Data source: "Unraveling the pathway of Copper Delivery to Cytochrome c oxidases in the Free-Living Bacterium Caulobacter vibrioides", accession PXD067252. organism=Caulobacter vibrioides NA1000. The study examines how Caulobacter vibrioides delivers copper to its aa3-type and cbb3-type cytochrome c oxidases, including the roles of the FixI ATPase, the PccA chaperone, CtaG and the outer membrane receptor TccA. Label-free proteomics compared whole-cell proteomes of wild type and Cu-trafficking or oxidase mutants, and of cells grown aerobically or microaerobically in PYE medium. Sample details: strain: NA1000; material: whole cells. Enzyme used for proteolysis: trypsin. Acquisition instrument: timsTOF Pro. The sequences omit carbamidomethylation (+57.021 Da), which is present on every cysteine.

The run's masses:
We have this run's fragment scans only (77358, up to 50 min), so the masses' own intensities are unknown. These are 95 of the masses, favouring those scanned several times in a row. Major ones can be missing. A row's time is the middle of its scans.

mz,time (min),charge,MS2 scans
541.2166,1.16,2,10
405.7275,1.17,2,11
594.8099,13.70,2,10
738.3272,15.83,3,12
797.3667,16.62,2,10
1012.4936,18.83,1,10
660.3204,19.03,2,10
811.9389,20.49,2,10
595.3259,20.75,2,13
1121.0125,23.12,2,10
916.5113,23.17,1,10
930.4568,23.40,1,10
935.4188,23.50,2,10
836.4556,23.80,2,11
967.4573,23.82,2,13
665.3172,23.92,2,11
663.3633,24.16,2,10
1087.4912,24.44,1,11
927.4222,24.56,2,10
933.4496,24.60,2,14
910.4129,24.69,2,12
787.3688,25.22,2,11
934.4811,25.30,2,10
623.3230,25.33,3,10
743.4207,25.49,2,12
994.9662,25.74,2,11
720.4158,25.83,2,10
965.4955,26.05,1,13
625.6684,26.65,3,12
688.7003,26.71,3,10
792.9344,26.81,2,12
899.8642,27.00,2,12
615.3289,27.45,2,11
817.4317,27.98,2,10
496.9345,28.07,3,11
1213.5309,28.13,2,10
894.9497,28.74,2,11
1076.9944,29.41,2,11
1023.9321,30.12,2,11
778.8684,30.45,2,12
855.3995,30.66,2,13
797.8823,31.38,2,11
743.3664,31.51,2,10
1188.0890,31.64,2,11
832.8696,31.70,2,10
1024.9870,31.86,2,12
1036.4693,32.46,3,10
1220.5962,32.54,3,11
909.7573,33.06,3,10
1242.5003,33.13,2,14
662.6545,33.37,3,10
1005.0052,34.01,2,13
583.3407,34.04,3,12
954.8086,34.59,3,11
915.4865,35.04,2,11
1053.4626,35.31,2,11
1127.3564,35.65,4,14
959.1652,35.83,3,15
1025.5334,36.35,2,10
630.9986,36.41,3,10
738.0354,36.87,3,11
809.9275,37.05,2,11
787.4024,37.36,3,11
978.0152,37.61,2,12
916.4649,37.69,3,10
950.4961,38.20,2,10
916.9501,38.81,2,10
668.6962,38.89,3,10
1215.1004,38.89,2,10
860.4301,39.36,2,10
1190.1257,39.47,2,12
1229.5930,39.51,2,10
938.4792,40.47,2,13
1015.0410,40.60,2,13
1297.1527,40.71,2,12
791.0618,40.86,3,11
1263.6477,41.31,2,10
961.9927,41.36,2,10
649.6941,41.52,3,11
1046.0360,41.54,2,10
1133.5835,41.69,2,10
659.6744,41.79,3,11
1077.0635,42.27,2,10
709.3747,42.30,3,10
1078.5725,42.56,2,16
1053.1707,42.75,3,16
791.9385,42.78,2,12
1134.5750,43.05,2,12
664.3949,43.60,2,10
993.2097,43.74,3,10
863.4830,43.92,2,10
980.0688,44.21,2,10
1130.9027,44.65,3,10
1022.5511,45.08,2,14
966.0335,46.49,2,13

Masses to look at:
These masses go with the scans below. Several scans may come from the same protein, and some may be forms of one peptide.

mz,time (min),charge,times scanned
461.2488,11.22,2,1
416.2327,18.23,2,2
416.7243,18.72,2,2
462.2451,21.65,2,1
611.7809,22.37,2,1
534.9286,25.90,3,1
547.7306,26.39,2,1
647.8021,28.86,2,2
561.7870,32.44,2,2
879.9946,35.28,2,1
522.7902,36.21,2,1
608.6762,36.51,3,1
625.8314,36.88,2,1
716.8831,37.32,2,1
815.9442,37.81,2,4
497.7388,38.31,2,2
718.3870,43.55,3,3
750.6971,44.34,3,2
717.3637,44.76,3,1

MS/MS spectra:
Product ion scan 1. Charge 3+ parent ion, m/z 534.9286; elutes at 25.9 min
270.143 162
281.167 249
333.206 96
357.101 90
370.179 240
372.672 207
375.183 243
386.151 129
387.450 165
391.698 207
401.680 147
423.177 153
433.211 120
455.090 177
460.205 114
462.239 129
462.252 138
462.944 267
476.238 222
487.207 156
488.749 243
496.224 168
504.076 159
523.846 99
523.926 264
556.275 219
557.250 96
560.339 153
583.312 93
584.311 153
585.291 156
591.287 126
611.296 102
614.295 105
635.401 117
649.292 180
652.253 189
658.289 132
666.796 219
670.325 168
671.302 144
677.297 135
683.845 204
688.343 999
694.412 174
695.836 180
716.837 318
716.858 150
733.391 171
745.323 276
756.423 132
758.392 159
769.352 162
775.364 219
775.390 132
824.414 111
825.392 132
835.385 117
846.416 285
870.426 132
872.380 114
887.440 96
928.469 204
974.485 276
Peak assignments: 462.252 is y3 +TWR, 591.287 is y4 +E, 688.343 is y5 +P, 775.364 is y6 +S, 846.416 is y7 +A, 974.485 is y8 +Q, 556.275 is y9 2+ +H, 716.837 is y12 2+ +TYG, 670.325 is y5-H2O, 671.302 is y5-NH3, 611.296 is b6-H2O, 370.179 is b7-H2O 2+
Plausible peptides:
  GLTYGHQASPETWR - 99%
Source protein: LysR-family transcriptional regulator (CCNA_01541, A0A0H3C8B0)

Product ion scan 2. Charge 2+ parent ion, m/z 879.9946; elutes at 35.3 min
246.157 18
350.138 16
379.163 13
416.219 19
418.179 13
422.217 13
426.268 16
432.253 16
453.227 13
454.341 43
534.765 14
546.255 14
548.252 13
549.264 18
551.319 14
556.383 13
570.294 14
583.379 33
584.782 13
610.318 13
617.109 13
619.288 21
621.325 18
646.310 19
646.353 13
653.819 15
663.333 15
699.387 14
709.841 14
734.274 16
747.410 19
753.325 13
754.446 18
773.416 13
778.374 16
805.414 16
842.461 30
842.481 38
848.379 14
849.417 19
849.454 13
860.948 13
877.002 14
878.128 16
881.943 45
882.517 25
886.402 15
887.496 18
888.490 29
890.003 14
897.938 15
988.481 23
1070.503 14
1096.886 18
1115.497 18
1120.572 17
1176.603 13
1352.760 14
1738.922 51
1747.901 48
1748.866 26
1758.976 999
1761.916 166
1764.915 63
Peak assignments: 246.157 is y2 +AR, 432.253 is y4 +SV, 842.481 is y8, 1176.603 is y11 +GNY, 454.341 is b4, 583.379 is b5 +E, 754.446 is b7 +GN, 1758.976 is p
Plausible peptides:
  KLIVEGNYPEALSVAR - 90%
Source protein: Methionine synthase (CCNA_02221, A0A0H3CA50)

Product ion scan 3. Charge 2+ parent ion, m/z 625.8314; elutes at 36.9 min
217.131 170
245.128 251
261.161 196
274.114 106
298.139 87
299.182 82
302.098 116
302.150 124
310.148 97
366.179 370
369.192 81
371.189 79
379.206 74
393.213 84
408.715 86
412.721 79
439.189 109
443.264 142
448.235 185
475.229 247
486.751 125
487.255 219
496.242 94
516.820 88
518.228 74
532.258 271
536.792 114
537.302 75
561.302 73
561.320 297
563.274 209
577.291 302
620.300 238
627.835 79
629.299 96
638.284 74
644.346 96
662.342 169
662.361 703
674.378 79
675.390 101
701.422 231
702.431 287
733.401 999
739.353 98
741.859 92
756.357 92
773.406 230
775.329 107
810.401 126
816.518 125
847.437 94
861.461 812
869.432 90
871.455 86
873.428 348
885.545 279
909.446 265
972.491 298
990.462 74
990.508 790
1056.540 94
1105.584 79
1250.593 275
Peak assignments: 448.235 is y3 +CLR, 561.320 is y4 +L, 733.401 is y6 +AT, 861.461 is y7 +Q, 990.508 is y8 +E, 261.161 is b2 +FL, 972.491 is y8-H2O, 486.751 is y8-H2O 2+
Plausible peptides:
  FLEQATLCLR - 99%
Source protein: Methionine synthase (CCNA_02221, A0A0H3CA50)

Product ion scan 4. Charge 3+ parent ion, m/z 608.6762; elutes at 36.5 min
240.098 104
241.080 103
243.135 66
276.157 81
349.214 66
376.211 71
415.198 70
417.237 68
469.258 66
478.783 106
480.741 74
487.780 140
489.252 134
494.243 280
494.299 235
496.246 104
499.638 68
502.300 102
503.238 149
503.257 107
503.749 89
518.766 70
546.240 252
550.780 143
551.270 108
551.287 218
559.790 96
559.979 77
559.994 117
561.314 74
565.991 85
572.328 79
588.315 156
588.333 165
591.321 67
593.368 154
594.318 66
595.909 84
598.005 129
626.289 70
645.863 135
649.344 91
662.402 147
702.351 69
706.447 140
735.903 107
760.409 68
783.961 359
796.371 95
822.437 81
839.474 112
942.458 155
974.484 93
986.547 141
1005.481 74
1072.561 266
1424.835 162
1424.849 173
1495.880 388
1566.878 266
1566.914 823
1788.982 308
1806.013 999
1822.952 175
Peak assignments: 494.299 is y4, 593.368 is y5 +V, 706.447 is y6 +L, 662.402 is y11 2+, 1424.835 is y12 +T, 1495.880 is y13 +A, 1566.914 is y14 +A, 783.961 is y14 2+, 1005.481 is b9, 559.790 is b10 2+ +L, 839.474 is y15-NH3 2+, 240.098 is b2-H2O, 241.080 is b2-NH3, 494.243 is b9-H2O 2+, 550.780 is b10-H2O 2+, 551.270 is b10-NH3 2+
Plausible peptides:
  EQAATRPNHLLVSFLK - 99%
Source protein: DUF1697 domain-containing protein (CCNA_02193, A0A0H3C982)

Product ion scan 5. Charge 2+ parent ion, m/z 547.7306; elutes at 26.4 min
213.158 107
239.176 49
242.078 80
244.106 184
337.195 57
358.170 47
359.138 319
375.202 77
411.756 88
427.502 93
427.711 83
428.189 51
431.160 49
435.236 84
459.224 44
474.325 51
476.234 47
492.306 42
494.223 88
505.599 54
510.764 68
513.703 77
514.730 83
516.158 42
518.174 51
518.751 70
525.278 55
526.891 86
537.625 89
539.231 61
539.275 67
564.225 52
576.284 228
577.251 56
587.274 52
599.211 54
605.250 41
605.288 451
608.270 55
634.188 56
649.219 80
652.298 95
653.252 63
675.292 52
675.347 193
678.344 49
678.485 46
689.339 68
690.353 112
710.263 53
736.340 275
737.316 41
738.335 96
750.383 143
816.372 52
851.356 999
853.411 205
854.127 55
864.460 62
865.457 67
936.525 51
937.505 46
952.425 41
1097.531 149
Peak assignments: 375.202 is y3 +AER, 605.288 is y5 +ET, 736.340 is y6 +M, 851.356 is y7 +D, 244.106 is b2 +GW, 359.138 is b3 +D, 358.170 is y3-NH3, 459.224 is y4-NH3, 587.274 is y5-H2O
Plausible peptides:
  GWDMETAER - 99%
Source protein: Methionine synthase (CCNA_02221, A0A0H3CA50)

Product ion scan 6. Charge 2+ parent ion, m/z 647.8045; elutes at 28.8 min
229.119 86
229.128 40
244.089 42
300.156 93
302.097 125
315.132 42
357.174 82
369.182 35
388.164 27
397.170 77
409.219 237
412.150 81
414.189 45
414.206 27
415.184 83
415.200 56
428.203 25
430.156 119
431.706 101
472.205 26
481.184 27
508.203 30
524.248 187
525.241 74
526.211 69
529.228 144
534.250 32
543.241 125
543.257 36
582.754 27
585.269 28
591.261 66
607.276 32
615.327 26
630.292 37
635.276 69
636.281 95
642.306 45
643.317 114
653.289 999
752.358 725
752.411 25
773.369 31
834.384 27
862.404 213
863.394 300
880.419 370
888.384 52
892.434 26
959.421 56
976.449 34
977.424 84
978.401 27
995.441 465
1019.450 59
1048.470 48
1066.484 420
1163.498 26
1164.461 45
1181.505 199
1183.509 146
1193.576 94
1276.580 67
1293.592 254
Peak assignments: 409.219 is y3 +YAR, 524.248 is y4 +D, 653.289 is y5 +E, 752.358 is y6 +V, 880.419 is y7 +Q, 995.441 is y8 +D, 1066.484 is y9 +A, 1181.505 is y10 +D, 591.261 is y10 2+, 229.119 is b2 +ID, 300.156 is b3 +A, 415.184 is b4 +D, 543.241 is b5 +Q, 642.306 is b6 +V, 229.128 is y2-NH3, 635.276 is y5-H2O, 862.404 is y7-H2O, 863.394 is y7-NH3, 431.706 is y7-H2O 2+, 977.424 is y8-H2O, 1048.470 is y9-H2O, 1163.498 is y10-H2O, 397.170 is b4-H2O, 526.211 is b5-NH3, 302.097 is internal DAD, 315.132 is internal ADQ, 430.156 is internal DADQ, 472.205 is internal DQVE
Plausible peptides:
  IDADQVEDYAR - 90%
Source protein: Methionine synthase (CCNA_02221, A0A0H3CA50)

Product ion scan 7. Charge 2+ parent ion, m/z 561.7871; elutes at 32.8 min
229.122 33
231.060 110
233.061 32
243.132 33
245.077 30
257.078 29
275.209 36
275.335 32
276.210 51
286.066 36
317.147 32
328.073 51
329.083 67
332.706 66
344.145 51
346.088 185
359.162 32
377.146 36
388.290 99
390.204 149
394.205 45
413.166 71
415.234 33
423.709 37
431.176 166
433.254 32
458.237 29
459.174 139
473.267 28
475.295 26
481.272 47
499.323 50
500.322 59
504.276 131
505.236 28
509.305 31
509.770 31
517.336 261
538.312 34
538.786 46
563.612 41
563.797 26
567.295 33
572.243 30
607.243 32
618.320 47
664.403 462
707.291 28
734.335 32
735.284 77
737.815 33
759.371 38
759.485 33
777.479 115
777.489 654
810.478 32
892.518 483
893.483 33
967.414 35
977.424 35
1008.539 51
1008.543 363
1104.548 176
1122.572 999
Peak assignments: 275.209 is y2 +KK, 388.290 is y3 +L, 517.336 is y4 +E, 664.403 is y5 +F, 332.706 is y5 2+, 777.489 is y6 +L, 892.518 is y7 +D, 504.276 is y8 2+ +N[Deamidated], 231.060 is b2 +DN[Deamidated], 346.088 is b3 +D, 459.174 is b4 +L, 735.284 is b6 +FE, 499.323 is y4-H2O, 759.485 is y6-H2O, 431.176 is a4, 707.291 is a6, 1122.572 is p, 243.132 is internal EL, 344.145 is internal N[Deamidated]DL, 390.204 is internal LFE
Plausible peptides:
  DN[Deamidated]DLFELKK - 99%
Source protein: SapC surface layer protein (CCNA_00215, A0A0H3C4Q7)

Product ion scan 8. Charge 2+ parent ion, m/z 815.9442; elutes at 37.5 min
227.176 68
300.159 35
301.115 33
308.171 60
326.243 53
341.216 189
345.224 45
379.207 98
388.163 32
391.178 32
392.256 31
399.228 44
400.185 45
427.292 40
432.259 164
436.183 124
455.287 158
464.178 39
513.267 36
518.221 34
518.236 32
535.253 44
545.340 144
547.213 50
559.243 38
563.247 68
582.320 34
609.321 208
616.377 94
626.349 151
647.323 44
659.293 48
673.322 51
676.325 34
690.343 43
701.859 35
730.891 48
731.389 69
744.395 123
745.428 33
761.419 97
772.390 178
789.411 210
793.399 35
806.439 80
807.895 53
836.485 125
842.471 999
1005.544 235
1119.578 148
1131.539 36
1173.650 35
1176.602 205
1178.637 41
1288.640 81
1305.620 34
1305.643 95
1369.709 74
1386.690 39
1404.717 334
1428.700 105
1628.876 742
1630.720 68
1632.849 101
Relative to scan 2, this peptide measures about 128.10 Da lighter. Shared peaks include scan 2's y4, y8 and y11. Shifted by that mass: that scan's b4 to 326.243 (b3 here), b5 to 455.287 (b4 here), b7 to 626.349 (b6 here).
Peak assignments: 345.224 is y3 +VAR, 432.259 is y4 +S, 545.340 is y5 +L, 616.377 is y6 +A, 745.428 is y7 +E, 842.471 is y8 +P, 1005.544 is y9 +Y, 1119.578 is y10 +N, 1176.602 is y11 +G, 1305.643 is y12 +E, 1404.717 is y13 +V, 227.176 is b2 +LI, 326.243 is b3 +V, 455.287 is b4 +E, 626.349 is b6 +GN, 789.411 is b7 +Y, 1386.690 is y13-H2O, 609.321 is b6-NH3, 772.390 is b7-NH3, 427.292 is a4, 761.419 is a7, 301.115 is internal EGN, 400.185 is internal VEGN, 464.178 is internal EGNY
Plausible peptides:
  LIVEGNYPEALSVAR - 99%
Source protein: Methionine synthase (CCNA_02221, A0A0H3CA50)

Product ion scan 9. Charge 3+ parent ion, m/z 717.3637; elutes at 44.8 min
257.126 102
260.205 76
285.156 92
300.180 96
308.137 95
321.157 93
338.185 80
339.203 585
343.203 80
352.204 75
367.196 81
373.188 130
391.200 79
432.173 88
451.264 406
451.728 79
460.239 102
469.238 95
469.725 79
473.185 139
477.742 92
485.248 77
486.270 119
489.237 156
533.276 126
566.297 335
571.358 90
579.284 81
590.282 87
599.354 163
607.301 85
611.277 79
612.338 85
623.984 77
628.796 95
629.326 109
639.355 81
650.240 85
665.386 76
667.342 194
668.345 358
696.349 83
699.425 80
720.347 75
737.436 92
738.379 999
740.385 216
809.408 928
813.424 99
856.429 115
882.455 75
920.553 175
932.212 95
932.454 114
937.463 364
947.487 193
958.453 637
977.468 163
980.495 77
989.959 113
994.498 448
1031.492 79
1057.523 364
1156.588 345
Peak assignments: 338.185 is y2 +YR, 451.264 is y3 +L, 566.297 is y4 +D, 667.342 is y5 +T, 738.379 is y6 +A, 809.408 is y7 +A, 937.463 is y8 +Q, 469.238 is y8 2+, 994.498 is y9 +G, 668.345 is y18 3+, 373.188 is b3 +FPQ, 486.270 is b4 +I, 599.354 is b5 +L, 958.453 is b8 +EDD, 1057.523 is b9 +V, 1156.588 is b10 +V, 321.157 is y2-NH3, 460.239 is y8-H2O 2+, 977.468 is y9-NH3, 489.237 is y9-NH3 2+, 571.358 is a5, 257.126 is internal GQA, 285.156 is internal VGQ, 339.203 is internal PQI, 473.185 is internal LEDD
Plausible peptides:
  FPQILEDDVVGQAATDLYR - 99%
Source protein: Methionine synthase (CCNA_02221, A0A0H3CA50)

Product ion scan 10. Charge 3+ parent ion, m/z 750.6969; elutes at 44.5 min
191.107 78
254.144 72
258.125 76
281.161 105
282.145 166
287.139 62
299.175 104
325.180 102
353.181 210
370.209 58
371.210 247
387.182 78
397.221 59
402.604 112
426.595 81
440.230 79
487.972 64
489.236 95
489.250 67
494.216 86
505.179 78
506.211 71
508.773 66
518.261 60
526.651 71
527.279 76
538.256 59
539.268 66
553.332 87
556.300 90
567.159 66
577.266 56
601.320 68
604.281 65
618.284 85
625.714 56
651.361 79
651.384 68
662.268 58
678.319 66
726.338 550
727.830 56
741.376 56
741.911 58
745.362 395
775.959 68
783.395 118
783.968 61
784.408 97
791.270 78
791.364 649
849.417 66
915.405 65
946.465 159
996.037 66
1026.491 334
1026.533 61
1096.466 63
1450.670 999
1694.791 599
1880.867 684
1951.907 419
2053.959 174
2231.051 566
Peak assignments: 489.236 is y4, 618.284 is y5 +E, 946.465 is y8 +AEK, 538.256 is y9 2+ +E, 1450.670 is y12 +PFM, 791.364 is y13 2+ +M, 1694.791 is y14 +L, 1880.867 is y15 +W, 1951.907 is y16 +A, 299.175 is b3 +QAV, 370.209 is b4 +A, 287.139 is y2-NH3, 281.161 is b3-H2O, 282.145 is b3-NH3, 353.181 is b4-NH3, 539.268 is b5-NH3, 651.361 is b6-H2O, 783.395 is b7-NH3, 1026.533 is b9-H2O, 258.125 is internal AW, 371.210 is internal AWL, 489.250 is internal LMPF
Plausible peptides:
  QAVAWLMPFMEAEKEGQER - 99%
Source protein: Methionine synthase (CCNA_02221, A0A0H3CA50)

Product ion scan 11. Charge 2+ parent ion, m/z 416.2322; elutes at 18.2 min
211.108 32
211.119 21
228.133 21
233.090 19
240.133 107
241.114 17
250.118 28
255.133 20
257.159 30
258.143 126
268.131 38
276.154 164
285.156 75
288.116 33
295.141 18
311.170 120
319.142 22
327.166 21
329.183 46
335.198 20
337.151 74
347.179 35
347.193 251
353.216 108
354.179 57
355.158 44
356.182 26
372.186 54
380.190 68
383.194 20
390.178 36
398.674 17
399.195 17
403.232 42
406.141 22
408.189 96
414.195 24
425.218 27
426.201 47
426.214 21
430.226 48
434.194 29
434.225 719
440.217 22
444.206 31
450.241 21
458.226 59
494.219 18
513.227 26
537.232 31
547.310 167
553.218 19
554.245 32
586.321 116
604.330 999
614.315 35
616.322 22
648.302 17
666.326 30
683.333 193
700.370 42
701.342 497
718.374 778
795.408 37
Peak assignments: 276.154 is y2 +EK, 347.193 is y3 +A, 434.225 is y4 +S, 547.310 is y5 +L, 604.330 is y6 +G, 718.374 is y7 +N, 228.133 is b2 +LN, 285.156 is b3 +G, 258.143 is y2-H2O, 329.183 is y3-H2O, 586.321 is y6-H2O, 700.370 is y7-H2O, 701.342 is y7-NH3, 211.108 is b2-NH3, 268.131 is b3-NH3, 257.159 is a3, 372.186 is internal NGLS
Plausible peptides:
  LNGLSAEK - 99%
Source protein: SapC surface layer protein (CCNA_00215, A0A0H3C4Q7)

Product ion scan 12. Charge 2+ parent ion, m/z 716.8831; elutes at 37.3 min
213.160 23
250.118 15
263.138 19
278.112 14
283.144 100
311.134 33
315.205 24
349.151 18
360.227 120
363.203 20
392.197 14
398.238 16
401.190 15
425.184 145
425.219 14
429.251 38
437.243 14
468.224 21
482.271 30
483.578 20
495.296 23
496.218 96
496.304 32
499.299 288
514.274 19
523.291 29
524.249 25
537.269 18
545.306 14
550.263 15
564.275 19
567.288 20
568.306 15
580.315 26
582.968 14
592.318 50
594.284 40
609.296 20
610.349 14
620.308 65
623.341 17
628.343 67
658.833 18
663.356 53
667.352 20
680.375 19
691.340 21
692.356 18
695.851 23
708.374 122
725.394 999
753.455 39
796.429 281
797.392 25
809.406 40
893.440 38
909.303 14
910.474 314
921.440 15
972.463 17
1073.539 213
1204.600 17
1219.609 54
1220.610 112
Peak assignments: 499.299 is y4, 628.343 is y5 +E, 725.394 is y6 +P, 363.203 is y6 2+, 796.429 is y7 +A, 910.474 is y8 +N, 1073.539 is y9 +Y, 537.269 is y9 2+, 1220.610 is y10 +F, 667.352 is y11 2+ +L, 213.160 is b2 +VL, 360.227 is b3 +F, 523.291 is b4 +Y, 708.374 is b6 +NA, 482.271 is y4-NH3, 893.440 is y8-NH3, 658.833 is y11-NH3 2+, 620.308 is b5-NH3, 691.340 is b6-NH3, 495.296 is a4, 680.375 is a6, 250.118 is internal YN-CO, 278.112 is internal YN, 349.151 is internal YNA, 425.184 is internal FYN, 437.243 is internal PEPL, 496.218 is internal FYNA
Plausible peptides:
  VLFYNAPEPLNR - 99%
Source protein: SapC surface layer protein (CCNA_00215, A0A0H3C4Q7)

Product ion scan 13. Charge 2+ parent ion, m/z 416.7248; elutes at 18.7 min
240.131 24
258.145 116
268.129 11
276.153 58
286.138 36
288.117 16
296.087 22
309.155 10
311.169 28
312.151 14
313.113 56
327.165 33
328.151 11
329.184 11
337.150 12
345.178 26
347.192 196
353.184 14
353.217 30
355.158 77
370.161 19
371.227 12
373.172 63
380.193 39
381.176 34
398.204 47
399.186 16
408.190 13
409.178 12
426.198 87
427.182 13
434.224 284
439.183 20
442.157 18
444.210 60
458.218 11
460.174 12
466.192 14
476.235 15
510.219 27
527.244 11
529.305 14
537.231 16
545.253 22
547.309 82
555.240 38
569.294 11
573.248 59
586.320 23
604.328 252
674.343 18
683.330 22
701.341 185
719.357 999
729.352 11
Compared with scan 11, this peptide measures about 0.99 Da heavier. Recurring here: scan 11's y2, y3, y4, y5 and y6. Moved by the same mass: that scan's b3 to 286.138, y7 to 719.357.
Peak assignments: 276.153 is y2 +EK, 347.192 is y3 +A, 434.224 is y4 +S, 547.309 is y5 +L, 604.328 is y6 +G, 719.357 is y7 +N[Deamidated], 286.138 is b3 +LN[Deamidated]G, 329.184 is y3-H2O, 529.305 is y5-H2O, 586.320 is y6-H2O, 701.341 is y7-H2O, 268.129 is b3-H2O, 258.145 is a3, 288.117 is internal SAE, 373.172 is internal N[Deamidated]GLS
Plausible peptides:
  LN[Deamidated]GLSAEK - 99%
Source protein: SapC surface layer protein (CCNA_00215, A0A0H3C4Q7)

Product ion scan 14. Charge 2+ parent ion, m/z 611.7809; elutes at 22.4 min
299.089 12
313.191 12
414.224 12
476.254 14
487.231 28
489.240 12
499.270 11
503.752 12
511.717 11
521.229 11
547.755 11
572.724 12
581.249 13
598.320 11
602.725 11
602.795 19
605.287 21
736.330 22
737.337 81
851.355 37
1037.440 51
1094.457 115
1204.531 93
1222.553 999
Against scan 5, this peptide measures about 128.10 Da heavier. The peaks in common include scan 5's y5, y6 and y7. Shifted by that mass: that scan's b3 to 487.231 (b4 here).
Peak assignments: 476.254 is y4, 605.287 is y5 +E, 736.330 is y6 +M, 851.355 is y7 +D, 1037.440 is y8 +W, 1094.457 is y9 +G, 487.231 is b4, 1222.553 is p
Plausible peptides:
  KGWDMETAER - 99%
Source protein: Methionine synthase (CCNA_02221, A0A0H3CA50)

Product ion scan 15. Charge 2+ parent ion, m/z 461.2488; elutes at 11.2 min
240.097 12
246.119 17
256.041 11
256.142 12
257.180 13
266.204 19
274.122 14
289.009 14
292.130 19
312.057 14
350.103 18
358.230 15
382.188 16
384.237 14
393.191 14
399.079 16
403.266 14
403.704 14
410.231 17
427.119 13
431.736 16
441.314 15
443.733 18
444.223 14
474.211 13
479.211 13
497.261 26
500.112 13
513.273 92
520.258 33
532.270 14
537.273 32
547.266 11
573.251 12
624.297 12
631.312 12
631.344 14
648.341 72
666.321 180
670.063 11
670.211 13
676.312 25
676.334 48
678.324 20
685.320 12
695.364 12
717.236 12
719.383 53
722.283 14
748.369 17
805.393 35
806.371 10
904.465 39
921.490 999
Peak assignments: 537.273 is y4, 666.321 is y5 +E, 513.273 is b4, 676.334 is b5 +Y, 520.258 is y4-NH3, 805.393 is y6-NH3, 921.490 is p
Plausible peptides:
  VREQYAR - 95%
Source protein: Methionine synthase (CCNA_02221, A0A0H3CA50)

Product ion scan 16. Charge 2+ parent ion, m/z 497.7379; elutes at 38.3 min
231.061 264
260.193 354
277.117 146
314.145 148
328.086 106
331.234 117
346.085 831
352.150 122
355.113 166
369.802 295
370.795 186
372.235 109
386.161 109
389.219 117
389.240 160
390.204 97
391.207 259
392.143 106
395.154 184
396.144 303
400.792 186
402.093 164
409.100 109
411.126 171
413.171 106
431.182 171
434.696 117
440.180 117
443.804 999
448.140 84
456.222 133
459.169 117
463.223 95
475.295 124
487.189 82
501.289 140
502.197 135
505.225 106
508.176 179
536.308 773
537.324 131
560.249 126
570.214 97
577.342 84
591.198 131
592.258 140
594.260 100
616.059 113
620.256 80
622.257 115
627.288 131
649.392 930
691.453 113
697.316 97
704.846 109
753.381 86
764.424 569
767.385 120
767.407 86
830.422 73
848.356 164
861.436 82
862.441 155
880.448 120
Against scan 7, the neutral mass is about 128.10 Da lighter. Recurring here: scan 7's b2, b3 and b4. Moved by the same mass: that scan's y3 to 260.193 (y2 here), y4 to 389.240 (y3 here), y5 to 536.308 (y4 here), y6 to 649.392 (y5 here), y7 to 764.424 (y6 here).
Peak assignments: 260.193 is y2 +LK, 389.240 is y3 +E, 536.308 is y4 +F, 649.392 is y5 +L, 764.424 is y6 +D, 231.061 is b2 +DN[Deamidated], 346.085 is b3 +D, 459.169 is b4 +L, 848.356 is b7 +FEL, 861.436 is y7-H2O, 390.204 is internal LFE, 505.225 is internal DLFE
Plausible peptides:
  DN[Deamidated]DLFELK - 95%
Source protein: SapC surface layer protein (CCNA_00215, A0A0H3C4Q7)

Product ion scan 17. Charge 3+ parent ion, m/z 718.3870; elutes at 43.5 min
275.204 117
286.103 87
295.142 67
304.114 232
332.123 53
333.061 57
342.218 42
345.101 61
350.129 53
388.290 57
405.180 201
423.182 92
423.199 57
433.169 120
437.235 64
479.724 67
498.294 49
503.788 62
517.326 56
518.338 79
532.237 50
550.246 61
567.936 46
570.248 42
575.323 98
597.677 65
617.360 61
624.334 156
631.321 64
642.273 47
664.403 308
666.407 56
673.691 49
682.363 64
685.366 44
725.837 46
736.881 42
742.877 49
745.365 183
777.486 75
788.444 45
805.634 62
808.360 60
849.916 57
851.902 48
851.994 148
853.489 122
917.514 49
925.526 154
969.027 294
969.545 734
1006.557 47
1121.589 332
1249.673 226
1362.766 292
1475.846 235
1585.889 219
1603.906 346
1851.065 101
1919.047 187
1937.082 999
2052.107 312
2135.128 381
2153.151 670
Compared with scan 7, the neutral mass is about 1030.58 Da heavier. Shared peaks include that scan's y2, y3, y4, y5 and y6.
Peak assignments: 275.204 is y2 +KK, 388.290 is y3 +L, 517.326 is y4 +E, 664.403 is y5 +F, 777.486 is y6 +L, 1006.557 is y8 +ND, 503.788 is y8 2+, 1121.589 is y9 +D, 1249.673 is y10 +K, 1362.766 is y11 +L, 1475.846 is y12 +I, 1603.906 is y13 +Q, 851.994 is y14 2+ +V, 925.526 is y15 2+ +F, 1937.082 is y16 +S, 969.027 is y16 2+, 2052.107 is y17 +D, 304.114 is b3 +TDS, 550.246 is b5 +FV, 631.321 is b11 2+, 1585.889 is y13-H2O, 1919.047 is y16-H2O, 286.103 is b3-H2O, 433.169 is b4-H2O, 532.237 is b5-H2O, 736.881 is b13-NH3 2+, 2153.151 is p, 345.101 is internal DND
Plausible peptides:
  TDSFVQILKDNDLFELKK - 99%
Source protein: SapC surface layer protein (CCNA_00215, A0A0H3C4Q7)

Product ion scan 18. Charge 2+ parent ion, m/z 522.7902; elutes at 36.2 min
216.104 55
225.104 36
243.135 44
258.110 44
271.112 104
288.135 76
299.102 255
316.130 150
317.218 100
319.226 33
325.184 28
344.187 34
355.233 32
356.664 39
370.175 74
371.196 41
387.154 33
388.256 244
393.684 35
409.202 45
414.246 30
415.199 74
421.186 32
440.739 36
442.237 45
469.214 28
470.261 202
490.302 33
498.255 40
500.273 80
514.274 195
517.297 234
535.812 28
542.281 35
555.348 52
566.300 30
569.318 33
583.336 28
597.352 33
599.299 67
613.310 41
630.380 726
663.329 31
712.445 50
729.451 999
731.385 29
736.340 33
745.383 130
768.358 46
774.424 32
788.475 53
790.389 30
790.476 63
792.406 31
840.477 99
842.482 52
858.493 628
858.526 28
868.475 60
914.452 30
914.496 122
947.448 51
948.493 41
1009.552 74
Peak assignments: 317.218 is y3 +GLK, 388.256 is y4 +A, 517.297 is y5 +E, 630.380 is y6 +I, 729.451 is y7 +V, 858.493 is y8 +E, 316.130 is b2 +WE, 415.199 is b3 +V, 500.273 is y5-NH3, 840.477 is y8-H2O, 288.135 is a2, 514.274 is p-NH3 2+, 243.135 is internal IE, 258.110 is internal EAG, 371.196 is internal IEAG
Plausible peptides:
  WEVIEAGLK - 99%
Source protein: Methionine synthase (CCNA_02221, A0A0H3CA50)

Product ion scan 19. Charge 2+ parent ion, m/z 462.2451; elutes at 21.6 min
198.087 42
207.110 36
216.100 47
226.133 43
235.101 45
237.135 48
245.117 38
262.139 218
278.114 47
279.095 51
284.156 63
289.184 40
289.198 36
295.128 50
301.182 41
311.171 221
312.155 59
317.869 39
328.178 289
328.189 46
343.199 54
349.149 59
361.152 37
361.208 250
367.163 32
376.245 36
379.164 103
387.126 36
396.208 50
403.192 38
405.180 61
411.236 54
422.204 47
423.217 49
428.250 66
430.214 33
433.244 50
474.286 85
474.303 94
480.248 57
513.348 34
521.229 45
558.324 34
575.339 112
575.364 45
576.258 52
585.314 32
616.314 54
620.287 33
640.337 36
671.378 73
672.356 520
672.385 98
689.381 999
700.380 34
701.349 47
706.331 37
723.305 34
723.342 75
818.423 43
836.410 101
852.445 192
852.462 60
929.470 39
Peak assignments: 262.139 is y2 +DK, 361.208 is y3 +V, 474.286 is y4 +L, 575.339 is y5 +T, 689.381 is y6 +N, 852.445 is y7 +Y, 349.149 is b3 +AYN, 343.199 is y3-H2O, 672.356 is y6-NH3, 207.110 is a2, 278.114 is internal YN, 428.250 is internal NTLV
Plausible peptides:
  AYNTLVDK - 99%
Source protein: Methionine synthase (CCNA_02221, A0A0H3CA50)

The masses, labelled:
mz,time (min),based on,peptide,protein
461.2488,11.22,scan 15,VREQYAR,Methionine synthase (A0A0H3CA50)
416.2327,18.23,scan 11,LNGLSAEK,SapC surface layer protein (A0A0H3C4Q7)
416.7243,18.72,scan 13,LN[Deamidated]GLSAEK,SapC surface layer protein (A0A0H3C4Q7)
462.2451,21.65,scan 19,AYNTLVDK,Methionine synthase (A0A0H3CA50)
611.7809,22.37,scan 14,KGWDMETAER,Methionine synthase (A0A0H3CA50)
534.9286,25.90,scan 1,GLTYGHQASPETWR,LysR-family transcriptional regulator (A0A0H3C8B0)
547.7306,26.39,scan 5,GWDMETAER,Methionine synthase (A0A0H3CA50)
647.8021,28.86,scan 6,IDADQVEDYAR,Methionine synthase (A0A0H3CA50)
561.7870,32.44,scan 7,DN[Deamidated]DLFELKK,SapC surface layer protein (A0A0H3C4Q7)
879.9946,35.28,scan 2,KLIVEGNYPEALSVAR,Methionine synthase (A0A0H3CA50)
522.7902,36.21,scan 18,WEVIEAGLK,Methionine synthase (A0A0H3CA50)
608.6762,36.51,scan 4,EQAATRPNHLLVSFLK,DUF1697 domain-containing protein (A0A0H3C982)
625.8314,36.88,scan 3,FLEQATLCLR,Methionine synthase (A0A0H3CA50)
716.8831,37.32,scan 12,VLFYNAPEPLNR,SapC surface layer protein (A0A0H3C4Q7)
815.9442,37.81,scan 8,LIVEGNYPEALSVAR,Methionine synthase (A0A0H3CA50)
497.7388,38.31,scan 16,DN[Deamidated]DLFELK,SapC surface layer protein (A0A0H3C4Q7)
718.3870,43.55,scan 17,TDSFVQILKDNDLFELKK,SapC surface layer protein (A0A0H3C4Q7)
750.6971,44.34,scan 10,QAVAWLMPFMEAEKEGQER,Methionine synthase (A0A0H3CA50)
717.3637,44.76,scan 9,FPQILEDDVVGQAATDLYR,Methionine synthase (A0A0H3CA50)

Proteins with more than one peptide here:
- Scans 2, 3, 5, 6, 8, 9, 10, 14, 15, 18 and 19: 11 peptides of Methionine synthase (CCNA_02221, A0A0H3CA50). These scans cover residues 26-41, 91-99, 119-128, 157-164, 383-401, 549-555, 619-637, 859-869 and 871-880 of its 899 residues.
- Scans 7, 11, 12, 13, 16 and 17: 5 peptides of SapC surface layer protein (CCNA_00215, A0A0H3C4Q7). These scans cover residues 14-25, 167-184 and 214-221 of its 262 residues.